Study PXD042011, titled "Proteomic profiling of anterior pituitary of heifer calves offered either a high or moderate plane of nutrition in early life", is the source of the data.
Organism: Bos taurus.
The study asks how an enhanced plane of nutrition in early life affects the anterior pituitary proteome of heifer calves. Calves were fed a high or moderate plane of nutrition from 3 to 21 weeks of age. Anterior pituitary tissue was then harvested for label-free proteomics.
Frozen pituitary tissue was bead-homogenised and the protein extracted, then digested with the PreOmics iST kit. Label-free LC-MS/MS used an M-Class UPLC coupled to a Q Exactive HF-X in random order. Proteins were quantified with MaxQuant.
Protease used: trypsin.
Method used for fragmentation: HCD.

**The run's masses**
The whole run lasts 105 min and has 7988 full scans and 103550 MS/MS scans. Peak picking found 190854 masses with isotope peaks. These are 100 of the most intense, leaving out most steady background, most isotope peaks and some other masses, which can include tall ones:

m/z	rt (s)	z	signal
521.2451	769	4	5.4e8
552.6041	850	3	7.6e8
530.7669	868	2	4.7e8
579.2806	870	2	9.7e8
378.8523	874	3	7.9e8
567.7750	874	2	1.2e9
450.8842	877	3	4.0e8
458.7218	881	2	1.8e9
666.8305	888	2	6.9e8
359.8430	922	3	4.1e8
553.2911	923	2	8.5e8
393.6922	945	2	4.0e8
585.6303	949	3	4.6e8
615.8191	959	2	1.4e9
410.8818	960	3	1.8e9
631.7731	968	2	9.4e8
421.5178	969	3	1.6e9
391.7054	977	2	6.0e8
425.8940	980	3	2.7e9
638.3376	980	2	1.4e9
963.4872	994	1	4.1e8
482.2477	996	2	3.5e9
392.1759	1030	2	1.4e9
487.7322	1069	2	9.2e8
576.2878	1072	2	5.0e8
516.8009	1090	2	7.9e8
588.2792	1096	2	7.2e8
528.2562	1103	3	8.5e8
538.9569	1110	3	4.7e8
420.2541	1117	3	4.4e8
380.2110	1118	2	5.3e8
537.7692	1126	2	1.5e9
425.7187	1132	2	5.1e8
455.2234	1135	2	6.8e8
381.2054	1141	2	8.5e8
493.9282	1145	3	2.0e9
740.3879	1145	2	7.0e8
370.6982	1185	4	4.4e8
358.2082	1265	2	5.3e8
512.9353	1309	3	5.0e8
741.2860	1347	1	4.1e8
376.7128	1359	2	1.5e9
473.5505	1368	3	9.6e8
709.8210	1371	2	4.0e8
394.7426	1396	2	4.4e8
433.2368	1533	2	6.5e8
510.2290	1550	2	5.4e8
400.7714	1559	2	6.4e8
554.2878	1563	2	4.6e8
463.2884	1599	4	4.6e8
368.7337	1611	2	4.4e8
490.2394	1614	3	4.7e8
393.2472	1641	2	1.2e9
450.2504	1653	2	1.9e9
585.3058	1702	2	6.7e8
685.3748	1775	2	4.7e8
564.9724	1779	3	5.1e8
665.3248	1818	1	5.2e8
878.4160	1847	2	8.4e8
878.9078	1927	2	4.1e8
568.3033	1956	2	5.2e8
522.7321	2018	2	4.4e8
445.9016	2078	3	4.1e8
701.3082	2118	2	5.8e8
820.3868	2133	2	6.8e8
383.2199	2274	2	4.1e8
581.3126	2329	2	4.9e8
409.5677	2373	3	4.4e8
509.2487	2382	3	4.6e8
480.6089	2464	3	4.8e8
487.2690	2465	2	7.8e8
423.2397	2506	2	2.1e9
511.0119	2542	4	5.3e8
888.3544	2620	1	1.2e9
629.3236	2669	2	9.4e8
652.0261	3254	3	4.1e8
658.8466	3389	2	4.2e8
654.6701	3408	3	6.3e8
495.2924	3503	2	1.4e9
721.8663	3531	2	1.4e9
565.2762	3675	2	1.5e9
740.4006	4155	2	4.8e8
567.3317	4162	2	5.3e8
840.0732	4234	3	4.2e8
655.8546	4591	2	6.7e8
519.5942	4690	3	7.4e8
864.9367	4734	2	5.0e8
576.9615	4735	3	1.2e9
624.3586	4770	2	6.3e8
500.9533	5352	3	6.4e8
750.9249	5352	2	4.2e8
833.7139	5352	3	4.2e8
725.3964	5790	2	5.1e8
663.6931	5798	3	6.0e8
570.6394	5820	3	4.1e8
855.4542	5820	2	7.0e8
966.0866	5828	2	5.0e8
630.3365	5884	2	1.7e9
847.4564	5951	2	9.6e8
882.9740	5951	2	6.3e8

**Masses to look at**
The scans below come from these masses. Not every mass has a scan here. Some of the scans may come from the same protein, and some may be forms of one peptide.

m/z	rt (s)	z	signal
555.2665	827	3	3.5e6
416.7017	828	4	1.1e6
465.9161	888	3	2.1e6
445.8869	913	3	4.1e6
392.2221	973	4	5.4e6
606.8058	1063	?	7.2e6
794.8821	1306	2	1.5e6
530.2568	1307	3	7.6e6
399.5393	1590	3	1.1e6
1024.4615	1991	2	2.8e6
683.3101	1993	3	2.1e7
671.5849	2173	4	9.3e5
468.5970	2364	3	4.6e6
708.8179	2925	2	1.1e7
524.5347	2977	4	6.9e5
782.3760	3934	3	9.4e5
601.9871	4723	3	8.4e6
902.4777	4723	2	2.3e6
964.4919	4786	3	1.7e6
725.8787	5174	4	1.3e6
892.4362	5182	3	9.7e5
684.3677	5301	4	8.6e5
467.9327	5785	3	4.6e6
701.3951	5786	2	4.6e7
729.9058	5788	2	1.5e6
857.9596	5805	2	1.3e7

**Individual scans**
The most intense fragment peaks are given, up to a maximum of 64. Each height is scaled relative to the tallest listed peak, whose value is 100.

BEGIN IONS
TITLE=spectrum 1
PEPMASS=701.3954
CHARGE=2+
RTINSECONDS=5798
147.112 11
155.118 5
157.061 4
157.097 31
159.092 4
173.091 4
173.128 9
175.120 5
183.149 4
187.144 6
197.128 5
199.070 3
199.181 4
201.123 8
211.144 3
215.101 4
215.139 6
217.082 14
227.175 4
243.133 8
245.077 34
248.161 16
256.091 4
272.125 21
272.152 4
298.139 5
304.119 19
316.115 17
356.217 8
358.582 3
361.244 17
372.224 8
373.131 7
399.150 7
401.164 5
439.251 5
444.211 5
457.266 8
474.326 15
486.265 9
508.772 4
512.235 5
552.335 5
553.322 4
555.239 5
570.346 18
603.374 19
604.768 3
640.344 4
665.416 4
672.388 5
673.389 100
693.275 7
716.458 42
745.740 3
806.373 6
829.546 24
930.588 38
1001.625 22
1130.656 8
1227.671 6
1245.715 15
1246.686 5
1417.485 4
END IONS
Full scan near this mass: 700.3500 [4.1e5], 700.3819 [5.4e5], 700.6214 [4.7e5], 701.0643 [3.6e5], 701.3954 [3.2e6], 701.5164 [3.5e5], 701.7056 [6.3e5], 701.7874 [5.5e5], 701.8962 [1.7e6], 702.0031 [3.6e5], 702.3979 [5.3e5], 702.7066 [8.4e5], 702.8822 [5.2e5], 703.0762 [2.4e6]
Best match: GVDEATIIEILTK (99%)
Fragment assignments:
y1 147.11
b2 157.10
internal AT 173.09
internal TI-CO 187.14
internal TI-H2O 197.13
internal II-CO 199.18
internal VD 215.10
internal TI 215.14
internal DE-CO 217.08
internal II 227.18
internal IE 243.13
internal DE 245.08
y2 248.16
b3 272.13
internal DEA 316.12
internal IIE 356.22
y3 361.24
b4 401.16
internal TIIE 457.27
y4 474.33
b6-H2O 555.24
y5 603.37
y6 716.46
y7 829.55
y8 930.59
y9 1001.63
y10 1130.66
y11-H2O 1227.67
y11 1245.72

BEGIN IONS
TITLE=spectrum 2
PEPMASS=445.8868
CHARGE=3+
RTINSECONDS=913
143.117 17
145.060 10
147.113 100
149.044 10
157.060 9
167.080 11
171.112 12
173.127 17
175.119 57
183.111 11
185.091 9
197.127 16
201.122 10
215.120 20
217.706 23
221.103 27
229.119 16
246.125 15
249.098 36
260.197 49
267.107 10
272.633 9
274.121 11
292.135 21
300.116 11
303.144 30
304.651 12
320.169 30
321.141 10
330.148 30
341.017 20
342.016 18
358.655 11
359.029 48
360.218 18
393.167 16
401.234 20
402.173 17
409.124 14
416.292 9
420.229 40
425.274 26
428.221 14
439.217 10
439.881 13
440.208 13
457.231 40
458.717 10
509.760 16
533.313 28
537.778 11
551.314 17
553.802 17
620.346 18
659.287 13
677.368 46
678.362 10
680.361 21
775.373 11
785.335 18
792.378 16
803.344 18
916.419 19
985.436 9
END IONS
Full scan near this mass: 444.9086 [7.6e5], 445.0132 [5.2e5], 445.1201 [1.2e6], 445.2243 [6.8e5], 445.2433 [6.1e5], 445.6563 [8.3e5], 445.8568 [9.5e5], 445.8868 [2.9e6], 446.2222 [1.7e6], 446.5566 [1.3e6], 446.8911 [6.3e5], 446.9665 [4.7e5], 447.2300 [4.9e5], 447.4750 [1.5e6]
Best match: YRHSDGSLC[+57.0215]IK (99%)
Fragment assignments:
internal GS 145.06
y1 147.11
internal SL-CO 173.13
internal SL-H2O 183.11
internal SL 201.12
b3(2+) 229.12
internal LC[+57.0215]-CO 246.13
y2 260.20
b4(2+) 272.63
internal LC[+57.0215] 274.12
b2-NH3 303.14
b2 320.17
b5-H2O(2+) 321.14
b5(2+) 330.15
b6(2+) 358.66
b7-H2O(2+) 393.17
b7(2+) 402.17
y3 420.23
b3-H2O 439.22
parent-H2O(3+) 439.88
y8(2+) 440.21
b3 457.23
b8(2+) 458.72
y4 533.31
y5 620.35
b5 659.29
y6 677.37
y7-NH3 775.37
b7-H2O 785.34
y7 792.38
b7 803.34
b8 916.42

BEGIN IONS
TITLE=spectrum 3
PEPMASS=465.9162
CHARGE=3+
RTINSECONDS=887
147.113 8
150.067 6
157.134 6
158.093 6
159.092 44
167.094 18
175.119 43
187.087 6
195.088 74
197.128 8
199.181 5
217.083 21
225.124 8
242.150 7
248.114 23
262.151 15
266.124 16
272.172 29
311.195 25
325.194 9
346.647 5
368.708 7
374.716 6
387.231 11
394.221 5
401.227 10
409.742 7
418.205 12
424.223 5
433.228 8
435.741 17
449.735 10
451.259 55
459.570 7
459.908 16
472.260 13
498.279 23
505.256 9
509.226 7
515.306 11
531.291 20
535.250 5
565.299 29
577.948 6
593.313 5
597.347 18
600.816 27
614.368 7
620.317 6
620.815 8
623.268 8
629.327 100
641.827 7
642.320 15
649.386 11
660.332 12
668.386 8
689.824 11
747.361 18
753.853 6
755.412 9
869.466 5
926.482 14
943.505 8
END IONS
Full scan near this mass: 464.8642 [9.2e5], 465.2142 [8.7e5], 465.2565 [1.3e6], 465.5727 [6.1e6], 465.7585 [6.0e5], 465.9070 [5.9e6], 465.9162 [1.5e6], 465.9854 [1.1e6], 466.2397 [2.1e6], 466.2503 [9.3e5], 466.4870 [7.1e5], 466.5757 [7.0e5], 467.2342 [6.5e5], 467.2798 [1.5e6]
Best match: LLREHSELQDR (99%)
Fragment assignments:
y1-NH3 158.09
y1 175.12
a2 199.18
b5(2+) 325.19
b6(2+) 368.71
y3 418.21
b7-H2O(2+) 424.22
b7(2+) 433.23
parent-H2O(3+) 459.91
y4 531.29
y10(2+) 641.83
y5-H2O 642.32
b5 649.39
y5 660.33
y6 747.36

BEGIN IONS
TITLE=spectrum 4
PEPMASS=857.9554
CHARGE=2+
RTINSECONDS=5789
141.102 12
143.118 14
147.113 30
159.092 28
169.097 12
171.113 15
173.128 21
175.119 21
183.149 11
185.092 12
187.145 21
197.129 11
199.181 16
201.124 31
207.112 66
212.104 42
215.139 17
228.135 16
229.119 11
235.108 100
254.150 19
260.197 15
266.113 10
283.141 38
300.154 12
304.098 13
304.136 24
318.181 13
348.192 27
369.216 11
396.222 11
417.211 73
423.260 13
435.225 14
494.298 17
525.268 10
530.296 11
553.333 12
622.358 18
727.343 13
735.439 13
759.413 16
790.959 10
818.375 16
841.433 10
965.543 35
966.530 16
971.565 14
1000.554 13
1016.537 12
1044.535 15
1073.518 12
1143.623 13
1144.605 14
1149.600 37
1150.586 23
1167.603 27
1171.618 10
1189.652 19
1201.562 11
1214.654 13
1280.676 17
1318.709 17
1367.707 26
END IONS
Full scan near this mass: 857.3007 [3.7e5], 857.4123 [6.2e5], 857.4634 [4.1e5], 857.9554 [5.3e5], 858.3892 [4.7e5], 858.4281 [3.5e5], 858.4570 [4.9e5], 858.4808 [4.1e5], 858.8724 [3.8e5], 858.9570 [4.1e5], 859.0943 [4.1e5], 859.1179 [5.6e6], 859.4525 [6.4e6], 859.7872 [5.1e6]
Best match: AYLSIW[+15.9949]TELQAYIK (90%)
Fragment assignments:
y1 147.11
Imm-W 159.09
internal LS-CO 173.13
internal LS 201.12
a2 207.11
b2 235.11
y2 260.20
b3 348.19
b4-H2O 417.21
y3 423.26
b4 435.23
y4 494.30
b5-H2O 530.30
y5 622.36
y6 735.44
y8 965.54
y9-H2O 1149.60
y9-NH3 1150.59
y9 1167.60
y10 1280.68
y11 1367.71

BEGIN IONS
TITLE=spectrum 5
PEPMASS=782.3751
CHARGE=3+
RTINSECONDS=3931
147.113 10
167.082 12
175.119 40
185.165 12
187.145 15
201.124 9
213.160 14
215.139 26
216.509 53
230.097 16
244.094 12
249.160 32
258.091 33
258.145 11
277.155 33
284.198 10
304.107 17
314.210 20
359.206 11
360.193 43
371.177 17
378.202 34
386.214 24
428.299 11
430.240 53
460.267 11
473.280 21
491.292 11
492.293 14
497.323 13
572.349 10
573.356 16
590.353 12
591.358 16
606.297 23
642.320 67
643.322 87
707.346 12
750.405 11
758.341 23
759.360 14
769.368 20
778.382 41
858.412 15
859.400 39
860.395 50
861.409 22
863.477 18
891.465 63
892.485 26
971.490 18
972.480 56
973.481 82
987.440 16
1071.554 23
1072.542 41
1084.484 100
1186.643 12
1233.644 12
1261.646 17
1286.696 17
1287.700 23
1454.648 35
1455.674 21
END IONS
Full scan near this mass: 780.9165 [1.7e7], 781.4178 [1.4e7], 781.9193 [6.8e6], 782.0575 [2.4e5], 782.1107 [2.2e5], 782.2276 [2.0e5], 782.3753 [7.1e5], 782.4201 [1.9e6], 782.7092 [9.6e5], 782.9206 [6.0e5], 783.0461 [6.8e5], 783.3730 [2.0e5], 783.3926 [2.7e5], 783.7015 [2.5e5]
Best match: GRTTYQALPC[+57.0215]LPSMYGYPNR (90%)
Fragment assignments:
y1 175.12
internal LPC[+57.0215] 371.18
y3 386.21
y5 606.30
b6 707.35
y6 769.37
b7 778.38
b15-H2O(2+) 861.41
a8 863.48
b8 891.47
b9-NH3 971.49
y8 987.44
y9 1084.48
a11 1233.64
b11 1261.65
y12 1454.65
Probable co-eluting peptide: LYTLVLTDPDAPSR, charge 2, m/z 780.92; its peaks: b2 277.16, y3 359.21, b3 378.20, y4 430.24, b5 590.35, y6 642.32

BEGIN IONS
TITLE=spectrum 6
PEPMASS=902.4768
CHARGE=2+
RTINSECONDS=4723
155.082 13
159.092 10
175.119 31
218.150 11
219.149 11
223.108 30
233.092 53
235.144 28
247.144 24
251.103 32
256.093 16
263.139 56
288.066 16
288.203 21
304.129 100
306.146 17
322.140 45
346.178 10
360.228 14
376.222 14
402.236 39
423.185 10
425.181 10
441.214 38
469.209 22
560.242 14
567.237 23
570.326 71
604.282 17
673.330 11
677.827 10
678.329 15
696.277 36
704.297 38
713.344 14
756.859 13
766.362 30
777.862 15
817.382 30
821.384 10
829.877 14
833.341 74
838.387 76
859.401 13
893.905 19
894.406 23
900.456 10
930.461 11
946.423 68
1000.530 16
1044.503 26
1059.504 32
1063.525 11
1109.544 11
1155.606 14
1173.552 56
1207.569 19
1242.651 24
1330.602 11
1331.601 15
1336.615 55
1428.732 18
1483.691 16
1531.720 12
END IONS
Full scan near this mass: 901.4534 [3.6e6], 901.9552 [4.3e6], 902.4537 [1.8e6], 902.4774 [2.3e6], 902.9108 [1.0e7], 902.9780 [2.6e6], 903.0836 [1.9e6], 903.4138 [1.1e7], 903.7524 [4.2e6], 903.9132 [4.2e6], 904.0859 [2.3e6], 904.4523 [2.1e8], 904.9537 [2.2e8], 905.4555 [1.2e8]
Best match: YVIWSADMSHVALLAK (90%)
Fragment assignments:
Imm-W 159.09
y2 218.15
a2 235.14
b2 263.14
b3 376.22
b7-H2O 817.38
y12 1242.65
y13 1428.73

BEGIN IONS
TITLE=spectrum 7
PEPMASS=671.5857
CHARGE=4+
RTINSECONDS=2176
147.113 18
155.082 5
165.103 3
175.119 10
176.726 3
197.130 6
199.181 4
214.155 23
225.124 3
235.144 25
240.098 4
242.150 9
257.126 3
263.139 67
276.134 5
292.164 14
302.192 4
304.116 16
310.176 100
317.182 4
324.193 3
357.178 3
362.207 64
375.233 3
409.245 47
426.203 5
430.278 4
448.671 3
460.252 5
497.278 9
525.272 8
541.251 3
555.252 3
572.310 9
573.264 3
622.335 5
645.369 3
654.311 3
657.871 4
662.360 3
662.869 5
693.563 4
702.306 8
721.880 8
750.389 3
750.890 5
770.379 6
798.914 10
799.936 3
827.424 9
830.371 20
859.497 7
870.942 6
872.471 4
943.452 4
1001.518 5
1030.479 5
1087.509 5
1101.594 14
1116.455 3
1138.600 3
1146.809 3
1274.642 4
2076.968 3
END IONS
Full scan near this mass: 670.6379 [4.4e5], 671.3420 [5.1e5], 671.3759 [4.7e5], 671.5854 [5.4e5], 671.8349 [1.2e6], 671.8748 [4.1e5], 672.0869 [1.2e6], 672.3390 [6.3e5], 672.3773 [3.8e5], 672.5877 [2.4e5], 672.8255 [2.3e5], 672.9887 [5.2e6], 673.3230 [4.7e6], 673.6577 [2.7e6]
Best match: ERESAEQLSGPGPSLRPQNSTTWR (90%)
Fragment assignments:
y1 175.12
b5-H2O 555.25
b5 573.26
b6 702.31
y12(2+) 721.88
y13(2+) 750.39
y13(2+) iso1 750.89
y14(2+) 798.91
y15(2+) 827.42
b7 830.37
y16(2+) 870.94
b8 943.45
b9 1030.48
b10 1087.51

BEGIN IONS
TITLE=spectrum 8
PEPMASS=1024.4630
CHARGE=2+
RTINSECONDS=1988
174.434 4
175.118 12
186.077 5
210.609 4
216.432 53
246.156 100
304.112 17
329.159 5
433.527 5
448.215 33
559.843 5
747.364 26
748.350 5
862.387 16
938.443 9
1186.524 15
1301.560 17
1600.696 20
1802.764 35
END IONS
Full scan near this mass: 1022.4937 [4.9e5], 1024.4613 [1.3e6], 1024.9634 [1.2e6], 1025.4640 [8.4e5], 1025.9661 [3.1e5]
Best match: GDRSEELAVNDDLADSDAR (90%)
Fragment assignments:
y1 175.12
y2 246.16
b3 329.16
y4 448.22
y7 747.36
y8 862.39
y17(2+) 938.44
b11 1186.52
b12 1301.56
b15 1600.70
b17 1802.76

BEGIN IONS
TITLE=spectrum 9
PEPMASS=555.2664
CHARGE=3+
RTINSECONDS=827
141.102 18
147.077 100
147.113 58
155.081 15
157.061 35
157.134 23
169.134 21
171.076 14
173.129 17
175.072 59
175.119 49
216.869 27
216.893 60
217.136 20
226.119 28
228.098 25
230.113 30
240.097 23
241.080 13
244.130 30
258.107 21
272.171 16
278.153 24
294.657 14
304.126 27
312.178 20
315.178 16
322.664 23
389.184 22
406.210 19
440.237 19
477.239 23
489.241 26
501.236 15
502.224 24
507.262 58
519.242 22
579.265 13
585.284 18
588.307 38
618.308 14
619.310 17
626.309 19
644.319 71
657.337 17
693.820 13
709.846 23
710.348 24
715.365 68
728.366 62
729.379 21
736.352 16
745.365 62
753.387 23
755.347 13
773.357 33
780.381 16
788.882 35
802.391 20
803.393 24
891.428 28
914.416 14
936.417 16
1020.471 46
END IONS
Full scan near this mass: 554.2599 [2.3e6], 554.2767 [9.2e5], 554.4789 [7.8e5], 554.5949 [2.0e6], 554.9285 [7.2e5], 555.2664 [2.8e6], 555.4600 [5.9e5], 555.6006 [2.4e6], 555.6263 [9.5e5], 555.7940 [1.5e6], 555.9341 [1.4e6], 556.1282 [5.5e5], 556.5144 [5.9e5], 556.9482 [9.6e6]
Best match: SSASRPAAYEHTQMK (99%)
Fragment assignments:
a2 147.08
y1 147.11
b2-H2O 157.06
b2 175.07
b3-H2O 228.10
internal TQ 230.11
y2 278.15
internal ASR 315.18
y5(2+) 322.66
y3-NH3 389.18
y3 406.21
b5 489.24
b10-NH3(2+) 502.22
y4 507.26
b11(2+) 579.27
y5-H2O 626.31
y5 644.32
b7 657.34
b13(2+) 693.82
y12(2+) 709.85
b8-H2O 710.35
b8 728.37
y13-H2O(2+) 736.35
y13(2+) 745.37
y6-H2O 755.35
y6 773.36
y14-NH3(2+) 780.38
y14(2+) 788.88
b9 891.43
y7 936.42
b10 1020.47

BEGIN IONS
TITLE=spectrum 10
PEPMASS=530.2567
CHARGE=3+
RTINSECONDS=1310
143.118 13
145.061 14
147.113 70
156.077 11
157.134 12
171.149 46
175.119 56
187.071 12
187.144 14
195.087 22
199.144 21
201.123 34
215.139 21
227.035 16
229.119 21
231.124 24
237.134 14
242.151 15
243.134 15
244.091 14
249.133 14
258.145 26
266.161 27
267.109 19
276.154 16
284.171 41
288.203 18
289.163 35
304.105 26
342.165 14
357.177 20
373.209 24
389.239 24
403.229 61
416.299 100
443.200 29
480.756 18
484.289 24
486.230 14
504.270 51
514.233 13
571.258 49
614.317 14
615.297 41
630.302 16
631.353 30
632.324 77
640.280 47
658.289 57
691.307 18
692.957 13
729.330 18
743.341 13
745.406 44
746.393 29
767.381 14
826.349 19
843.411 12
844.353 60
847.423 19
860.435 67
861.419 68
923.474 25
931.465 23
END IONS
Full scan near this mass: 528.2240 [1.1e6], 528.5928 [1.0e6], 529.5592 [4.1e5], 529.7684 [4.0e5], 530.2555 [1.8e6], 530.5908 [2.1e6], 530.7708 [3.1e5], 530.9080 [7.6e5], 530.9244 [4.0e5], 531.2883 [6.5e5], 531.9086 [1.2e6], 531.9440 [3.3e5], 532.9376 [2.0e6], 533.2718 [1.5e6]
Best match: GGRGDAGSADIQDLEK (99%)
Fragment assignments:
internal GS 145.06
y1 147.11
b4-NH3(2+) 156.08
internal DA 187.07
internal DI-CO 201.12
internal LE-CO 215.14
internal DI 229.12
internal IQ 242.15
internal LE 243.13
internal QD 244.09
y2-H2O 258.15
y2 276.15
internal DIQ 357.18
y6(2+) 373.21
y3 389.24
b5 443.20
y4 504.27
b6 514.23
b7 571.26
y5-H2O 614.32
y5-NH3 615.30
y5 632.32
b8-H2O 640.28
b8 658.29
b9 729.33
y6 745.41
b10-H2O 826.35
y7-NH3 843.41
b10 844.35
y7 860.44
y8 931.47

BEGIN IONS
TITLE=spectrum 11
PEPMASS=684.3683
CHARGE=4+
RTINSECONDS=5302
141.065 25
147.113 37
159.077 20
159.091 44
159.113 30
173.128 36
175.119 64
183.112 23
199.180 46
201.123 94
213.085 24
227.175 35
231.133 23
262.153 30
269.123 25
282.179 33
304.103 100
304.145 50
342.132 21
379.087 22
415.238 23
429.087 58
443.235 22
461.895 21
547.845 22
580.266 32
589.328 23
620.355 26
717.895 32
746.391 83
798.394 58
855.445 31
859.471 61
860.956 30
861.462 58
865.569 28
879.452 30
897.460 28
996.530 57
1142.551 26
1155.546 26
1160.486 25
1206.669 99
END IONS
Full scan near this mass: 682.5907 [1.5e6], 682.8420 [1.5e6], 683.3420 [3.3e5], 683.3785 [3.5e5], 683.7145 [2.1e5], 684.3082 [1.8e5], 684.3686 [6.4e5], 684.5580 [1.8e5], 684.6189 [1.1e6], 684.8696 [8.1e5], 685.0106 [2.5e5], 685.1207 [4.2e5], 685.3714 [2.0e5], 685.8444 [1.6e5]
Best match: ISVGAETASVVGTQLDPIHLSIFSHR (90%)
Fragment assignments:
internal AS-H2O 141.07
internal AS 159.08
a2 173.13
y1 175.12
b2-H2O 183.11
b2 201.12
internal DP 213.09
b3-H2O 282.18
y12(2+) 717.90
y6 746.39
b9-H2O 798.39
y7 859.47
y15(2+) 860.96
y15(2+) iso1 861.46
b10-H2O 897.46
y8 996.53
y10 1206.67

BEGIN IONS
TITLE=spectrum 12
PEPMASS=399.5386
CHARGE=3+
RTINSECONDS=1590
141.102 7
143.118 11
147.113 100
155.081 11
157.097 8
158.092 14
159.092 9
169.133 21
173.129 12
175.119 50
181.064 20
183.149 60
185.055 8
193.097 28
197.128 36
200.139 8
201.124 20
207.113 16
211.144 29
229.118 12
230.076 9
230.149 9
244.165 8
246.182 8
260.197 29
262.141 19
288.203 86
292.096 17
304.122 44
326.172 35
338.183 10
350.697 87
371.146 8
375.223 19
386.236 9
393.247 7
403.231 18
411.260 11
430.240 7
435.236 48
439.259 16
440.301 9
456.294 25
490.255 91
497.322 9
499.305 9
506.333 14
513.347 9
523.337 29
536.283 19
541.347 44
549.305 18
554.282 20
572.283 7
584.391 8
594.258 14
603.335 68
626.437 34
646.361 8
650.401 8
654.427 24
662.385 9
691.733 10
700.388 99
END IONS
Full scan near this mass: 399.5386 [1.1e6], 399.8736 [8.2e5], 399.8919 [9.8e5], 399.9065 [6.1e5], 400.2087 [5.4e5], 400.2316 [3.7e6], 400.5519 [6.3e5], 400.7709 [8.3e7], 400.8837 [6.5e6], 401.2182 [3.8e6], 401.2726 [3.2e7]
Best match: NLHDNLSDLR (80%)
Fragment assignments:
y1-NH3 158.09
y1 175.12
a2 200.14
y2 288.20
y3 403.23
y4 490.26
b5 594.26
y5 603.34

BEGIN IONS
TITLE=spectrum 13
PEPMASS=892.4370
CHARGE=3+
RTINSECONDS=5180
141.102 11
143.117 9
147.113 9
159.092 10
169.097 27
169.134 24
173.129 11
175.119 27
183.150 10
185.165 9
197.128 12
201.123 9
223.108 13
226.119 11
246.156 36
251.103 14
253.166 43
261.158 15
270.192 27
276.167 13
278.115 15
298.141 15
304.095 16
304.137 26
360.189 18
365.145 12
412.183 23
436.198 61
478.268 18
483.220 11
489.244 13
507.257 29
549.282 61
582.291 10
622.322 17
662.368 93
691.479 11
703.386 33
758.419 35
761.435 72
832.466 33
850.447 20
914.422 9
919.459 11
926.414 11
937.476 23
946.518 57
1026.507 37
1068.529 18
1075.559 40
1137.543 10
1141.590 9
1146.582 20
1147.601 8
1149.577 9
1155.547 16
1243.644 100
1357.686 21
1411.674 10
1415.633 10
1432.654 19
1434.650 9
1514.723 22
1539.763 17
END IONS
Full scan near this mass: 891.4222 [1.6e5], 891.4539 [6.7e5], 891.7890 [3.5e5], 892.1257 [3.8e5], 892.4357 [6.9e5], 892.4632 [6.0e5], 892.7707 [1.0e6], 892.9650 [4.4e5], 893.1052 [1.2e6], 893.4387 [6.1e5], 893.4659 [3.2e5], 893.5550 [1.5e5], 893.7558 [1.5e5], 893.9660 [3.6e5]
Best match: SGSKFPVFSMSYNPAENAVLLC[+57.0215]TR (99%)
Fragment assignments:
internal PA-CO 141.10
internal PA 169.10
internal PV-CO 169.13
y1 175.12
internal PV 197.13
internal SY-CO 223.11
internal SY 251.10
y2 276.17
internal YN 278.12
internal PAE 298.14
b4 360.19
internal SYN 365.15
internal NPAE 412.18
y3 436.20
internal PAENA 483.22
b5-H2O 489.24
b5 507.26
y4 549.28
internal PAENAV 582.29
y11(2+) 622.32
y5 662.37
b7 703.39
y6 761.44
y7 832.47
b8 850.45
b9-H2O 919.46
b9 937.48
y8 946.52
b10 1068.53
y9 1075.56
b11-H2O 1137.54
y10 1146.58
y20-H2O(2+) 1149.58
b11 1155.55
y11 1243.64
y12 1357.69
b13-NH3 1415.63
b13 1432.65

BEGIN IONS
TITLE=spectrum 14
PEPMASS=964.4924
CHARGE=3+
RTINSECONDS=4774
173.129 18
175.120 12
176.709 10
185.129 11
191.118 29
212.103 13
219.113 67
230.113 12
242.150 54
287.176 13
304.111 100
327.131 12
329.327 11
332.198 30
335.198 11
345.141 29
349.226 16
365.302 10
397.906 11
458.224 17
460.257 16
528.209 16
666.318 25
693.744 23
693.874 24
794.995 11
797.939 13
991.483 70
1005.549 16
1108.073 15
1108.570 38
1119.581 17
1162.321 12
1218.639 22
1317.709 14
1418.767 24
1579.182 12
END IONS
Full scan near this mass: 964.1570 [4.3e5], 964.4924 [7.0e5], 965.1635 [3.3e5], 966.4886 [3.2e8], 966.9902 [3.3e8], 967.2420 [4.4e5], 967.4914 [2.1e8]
Best match: not identified

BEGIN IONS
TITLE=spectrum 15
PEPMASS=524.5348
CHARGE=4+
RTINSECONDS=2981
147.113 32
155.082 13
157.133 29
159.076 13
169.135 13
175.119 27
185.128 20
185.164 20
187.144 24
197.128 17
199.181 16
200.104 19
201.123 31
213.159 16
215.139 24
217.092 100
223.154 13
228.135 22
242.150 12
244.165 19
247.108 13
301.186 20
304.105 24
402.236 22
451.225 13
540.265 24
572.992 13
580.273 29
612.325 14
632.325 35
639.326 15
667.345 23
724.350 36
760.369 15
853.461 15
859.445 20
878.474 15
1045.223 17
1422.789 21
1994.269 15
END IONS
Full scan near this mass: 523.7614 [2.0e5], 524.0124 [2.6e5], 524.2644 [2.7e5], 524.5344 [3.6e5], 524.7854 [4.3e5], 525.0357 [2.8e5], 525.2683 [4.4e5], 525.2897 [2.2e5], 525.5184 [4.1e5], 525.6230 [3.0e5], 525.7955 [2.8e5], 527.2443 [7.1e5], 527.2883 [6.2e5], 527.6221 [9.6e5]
Best match: VFRDNVQLAAQTLVHNGGR (90%)
Fragment assignments:
y1 175.12
y5 540.27
b5 632.33
y6 639.33
y8 853.46
b7 859.45

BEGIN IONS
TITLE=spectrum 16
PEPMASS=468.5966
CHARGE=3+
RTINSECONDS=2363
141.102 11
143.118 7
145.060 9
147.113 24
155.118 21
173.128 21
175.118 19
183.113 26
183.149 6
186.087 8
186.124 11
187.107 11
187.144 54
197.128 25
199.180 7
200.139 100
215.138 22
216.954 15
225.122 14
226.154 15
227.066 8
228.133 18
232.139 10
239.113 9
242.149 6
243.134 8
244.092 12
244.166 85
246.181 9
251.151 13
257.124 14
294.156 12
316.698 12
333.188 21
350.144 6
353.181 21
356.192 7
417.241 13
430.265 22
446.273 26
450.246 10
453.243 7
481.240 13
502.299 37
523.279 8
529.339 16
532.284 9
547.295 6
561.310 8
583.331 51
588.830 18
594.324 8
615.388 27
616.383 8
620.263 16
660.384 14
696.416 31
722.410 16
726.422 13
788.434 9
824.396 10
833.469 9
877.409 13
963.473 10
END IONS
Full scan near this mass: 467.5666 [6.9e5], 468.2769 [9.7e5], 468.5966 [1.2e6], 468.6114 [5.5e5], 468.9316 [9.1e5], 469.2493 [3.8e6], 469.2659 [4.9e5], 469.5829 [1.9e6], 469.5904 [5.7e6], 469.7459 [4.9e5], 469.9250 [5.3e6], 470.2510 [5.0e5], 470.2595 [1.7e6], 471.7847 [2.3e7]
Best match: NLLETHLHITGR (99%)
Fragment assignments:
y1 175.12
a2 200.14
b2 228.13
y2 232.14
y3 333.19
y7(2+) 417.24
y4 446.27
internal LETH 481.24
y9-H2O(2+) 523.28
y9(2+) 532.28
y5 583.33
y10(2+) 588.83
y6 696.42
y7 833.47
Probable co-eluting peptide: VGHVGPLQIGQAVK, charge 3, m/z 468.28; its peaks: y1 147.11, y2 246.18, b3 294.16, b5 450.25, y5 502.30, b6 547.30, b7 660.38

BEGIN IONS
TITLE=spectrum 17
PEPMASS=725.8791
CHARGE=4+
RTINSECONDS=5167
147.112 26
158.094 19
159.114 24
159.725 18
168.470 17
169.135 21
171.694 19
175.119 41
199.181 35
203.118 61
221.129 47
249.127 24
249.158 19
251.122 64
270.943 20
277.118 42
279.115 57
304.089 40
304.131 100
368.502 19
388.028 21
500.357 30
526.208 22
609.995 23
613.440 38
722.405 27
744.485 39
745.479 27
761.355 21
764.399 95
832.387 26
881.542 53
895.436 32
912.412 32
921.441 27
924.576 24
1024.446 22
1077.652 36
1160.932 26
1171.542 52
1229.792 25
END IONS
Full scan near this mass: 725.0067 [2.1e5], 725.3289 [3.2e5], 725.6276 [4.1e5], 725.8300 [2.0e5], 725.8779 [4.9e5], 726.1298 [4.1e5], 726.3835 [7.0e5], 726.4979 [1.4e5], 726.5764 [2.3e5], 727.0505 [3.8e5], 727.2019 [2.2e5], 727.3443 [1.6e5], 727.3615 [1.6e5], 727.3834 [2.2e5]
Best match: RIC[+57.0215]EMAAYFTHSNLQPVHMILVLR as its M+1 isotope (85%)
Fragment assignments:
y1-NH3 158.09
y1 175.12
y4 500.36
y5 613.44
y6 744.49
b6 761.36
b7 832.39
y7 881.54
y9 1077.65

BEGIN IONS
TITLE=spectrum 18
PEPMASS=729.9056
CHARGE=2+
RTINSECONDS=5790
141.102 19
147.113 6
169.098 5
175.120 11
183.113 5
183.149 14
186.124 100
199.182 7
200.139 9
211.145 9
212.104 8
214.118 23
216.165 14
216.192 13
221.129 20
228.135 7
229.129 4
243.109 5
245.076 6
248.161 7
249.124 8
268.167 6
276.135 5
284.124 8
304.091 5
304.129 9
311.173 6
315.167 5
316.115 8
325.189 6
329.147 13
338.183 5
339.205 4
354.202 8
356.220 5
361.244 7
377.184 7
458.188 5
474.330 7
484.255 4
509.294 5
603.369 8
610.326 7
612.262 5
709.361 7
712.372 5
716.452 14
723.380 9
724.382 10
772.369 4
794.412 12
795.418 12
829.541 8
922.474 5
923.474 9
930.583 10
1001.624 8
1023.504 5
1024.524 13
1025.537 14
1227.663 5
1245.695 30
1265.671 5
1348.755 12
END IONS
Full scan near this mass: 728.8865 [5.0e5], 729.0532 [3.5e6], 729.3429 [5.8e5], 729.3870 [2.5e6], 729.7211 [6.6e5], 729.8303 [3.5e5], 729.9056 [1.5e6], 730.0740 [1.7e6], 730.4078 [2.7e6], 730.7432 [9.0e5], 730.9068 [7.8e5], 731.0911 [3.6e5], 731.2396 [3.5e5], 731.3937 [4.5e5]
Compared with scan 1, this peptide measures about 57.02 Da heavier. Shared peaks include that scan's y3, y4, y5, y6, y7, y8, y9 and y11. Moved by the same mass: scan 1's b2 to 214.12, b3 to 329.15, b4 to 458.19.
Best match: [+57.0215]-GVDEATIIEILTK (70%)
Fragment assignments:
y1 147.11
a2 186.12
b2 214.12
y2 248.16
internal DEA 316.12
b3 329.15
internal IIE 356.22
y3 361.24
b4 458.19
y4 474.33
y5 603.37
b6-H2O 612.26
y6 716.45
y7 829.54
y8 930.58
y9 1001.62
y11 1245.70

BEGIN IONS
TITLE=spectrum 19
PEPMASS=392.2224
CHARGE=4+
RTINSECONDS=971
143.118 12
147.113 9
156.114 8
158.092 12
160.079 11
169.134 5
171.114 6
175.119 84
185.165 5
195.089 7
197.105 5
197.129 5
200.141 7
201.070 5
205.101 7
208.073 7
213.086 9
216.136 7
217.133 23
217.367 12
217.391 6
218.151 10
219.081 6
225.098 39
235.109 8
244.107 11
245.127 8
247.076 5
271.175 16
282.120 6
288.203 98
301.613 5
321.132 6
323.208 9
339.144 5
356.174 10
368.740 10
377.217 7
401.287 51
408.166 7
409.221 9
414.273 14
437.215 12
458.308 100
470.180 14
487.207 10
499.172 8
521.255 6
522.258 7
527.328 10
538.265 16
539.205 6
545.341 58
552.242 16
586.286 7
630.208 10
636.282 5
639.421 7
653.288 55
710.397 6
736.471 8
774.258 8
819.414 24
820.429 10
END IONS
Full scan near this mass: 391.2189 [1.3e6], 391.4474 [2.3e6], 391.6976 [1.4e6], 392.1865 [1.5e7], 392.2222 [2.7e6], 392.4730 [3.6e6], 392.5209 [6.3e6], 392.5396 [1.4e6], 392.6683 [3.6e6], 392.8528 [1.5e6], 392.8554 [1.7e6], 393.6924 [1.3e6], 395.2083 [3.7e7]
Best match: PFSASKPDPPKPVAK (50%); alternatively QAVAYRQM[+15.9949]SLLLR as its M+1 isotope (10%)
The evidence is split between these peptides.
Fragment assignments, assuming the first:
y1 147.11
y2-H2O 200.14
a2 217.13
y2 218.15
b2 245.13
y7(2+) 368.74
y4 414.27
y6 639.42
y7 736.47

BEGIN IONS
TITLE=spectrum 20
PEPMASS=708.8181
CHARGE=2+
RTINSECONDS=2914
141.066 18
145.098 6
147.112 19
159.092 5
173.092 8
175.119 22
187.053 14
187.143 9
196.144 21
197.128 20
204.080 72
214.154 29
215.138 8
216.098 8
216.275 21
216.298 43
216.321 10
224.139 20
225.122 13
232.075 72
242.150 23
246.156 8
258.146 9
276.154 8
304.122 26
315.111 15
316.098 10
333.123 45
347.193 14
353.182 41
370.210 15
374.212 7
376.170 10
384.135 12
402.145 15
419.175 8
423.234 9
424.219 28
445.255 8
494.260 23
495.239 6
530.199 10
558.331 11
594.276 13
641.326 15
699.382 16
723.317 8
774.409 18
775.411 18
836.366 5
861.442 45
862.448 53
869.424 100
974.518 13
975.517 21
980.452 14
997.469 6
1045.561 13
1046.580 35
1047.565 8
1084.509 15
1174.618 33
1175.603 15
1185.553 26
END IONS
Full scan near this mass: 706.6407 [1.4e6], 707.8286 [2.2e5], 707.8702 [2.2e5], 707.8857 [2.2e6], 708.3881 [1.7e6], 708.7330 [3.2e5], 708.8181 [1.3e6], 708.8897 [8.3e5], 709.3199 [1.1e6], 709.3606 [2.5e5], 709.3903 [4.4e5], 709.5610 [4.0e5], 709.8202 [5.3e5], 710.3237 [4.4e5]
Best match: C[+57.0215]ATSQPMFFAEK (99%)
Fragment assignments:
y1 147.11
a2 204.08
b2 232.08
y2-H2O 258.15
y2 276.15
b3-H2O 315.11
b3 333.12
y3 347.19
internal PMF 376.17
b4-H2O 402.15
y4 494.26
b5-H2O 530.20
internal PMFFA 594.28
y5 641.33
internal PMFFAE 723.32
y7 869.42
y8-NH3 980.45
y8 997.47
y9 1084.51
y10 1185.55
Probable co-eluting peptide: QLQALSSELAQAR, charge 2, m/z 707.89; its peaks: y1 175.12, b2 242.15, y2 246.16, b3 370.21, y3 374.21, y5 558.33, y7 774.41, y8 861.44, y9 974.52, y10 1045.56

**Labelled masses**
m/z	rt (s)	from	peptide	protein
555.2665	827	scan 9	SSASRPAAYEHTQMK	BCAP29
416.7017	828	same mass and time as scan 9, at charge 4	SSASRPAAYEHTQMK	BCAP29
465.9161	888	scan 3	LLREHSELQDR	BCAP29
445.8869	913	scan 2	YRHSDGSLC[+57.0215]IK	SRP9
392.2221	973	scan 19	PFSASKPDPPKPVAK (uncertain)	CAP1, if the peptide is right
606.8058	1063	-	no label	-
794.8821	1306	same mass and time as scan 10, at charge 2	GGRGDAGSADIQDLEK	Signal recognition particle receptor subunit beta (A0AAA9TYX6)
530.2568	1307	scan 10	GGRGDAGSADIQDLEK	Signal recognition particle receptor subunit beta (A0AAA9TYX6)
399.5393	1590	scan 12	NLHDNLSDLR (uncertain)	OPLAH, if the peptide is right
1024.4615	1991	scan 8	GDRSEELAVNDDLADSDAR	ANXA1
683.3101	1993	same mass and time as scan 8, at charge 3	GDRSEELAVNDDLADSDAR	ANXA1
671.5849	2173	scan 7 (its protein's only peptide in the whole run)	ERESAEQLSGPGPSLRPQNSTTWR	PRRC2A (rests on one peptide)
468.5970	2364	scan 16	NLLETHLHITGR	NUB1
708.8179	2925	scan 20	C[+57.0215]ATSQPMFFAEK	ANXA1
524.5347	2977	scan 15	VFRDNVQLAAQTLVHNGGR	NUB1
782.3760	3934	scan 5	GRTTYQALPC[+57.0215]LPSMYGYPNR	COPA
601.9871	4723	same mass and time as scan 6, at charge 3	YVIWSADMSHVALLAK	COPA
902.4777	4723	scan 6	YVIWSADMSHVALLAK	COPA
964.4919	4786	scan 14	no label	-
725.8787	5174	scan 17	RIC[+57.0215]EMAAYFTHSNLQPVHMILVLR as its M+1 isotope	COPA
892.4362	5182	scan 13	SGSKFPVFSMSYNPAENAVLLC[+57.0215]TR	COPA
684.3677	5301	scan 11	ISVGAETASVVGTQLDPIHLSIFSHR	OPLAH
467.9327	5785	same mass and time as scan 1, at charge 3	GVDEATIIEILTK	ANXA1
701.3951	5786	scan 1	GVDEATIIEILTK	ANXA1
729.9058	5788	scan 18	[+57.0215]-GVDEATIIEILTK (uncertain)	ANXA1, if the peptide is right
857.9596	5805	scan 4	AYLSIW[+15.9949]TELQAYIK	CAP1

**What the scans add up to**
- Scans 1, 8 and 20: 3 peptides of Annexin A1 (ANXA1, P46193). These scans cover residues 59-71, 186-204 and 270-281 of its 346 residues. Scan 18 may belong here too.
- Scans 3 and 9: 2 peptides of B-cell receptor-associated protein 29 (BCAP29, Q32KL9). These scans cover residues 82-96 and 222-232 of its 240 residues.
- Scans 5, 6, 13 and 17: 4 peptides of Coatomer subunit alpha (COPA, Q27954). These scans cover residues 359-382, 493-508, 966-985 and 1083-1106 of its 1224 residues.
- Scans 15 and 16: 2 peptides of Negative regulator of ubiquitin like proteins 1 (NUB1, A0ABI0NXB6). These scans cover residues 99-110 and 513-531 of its 625 residues.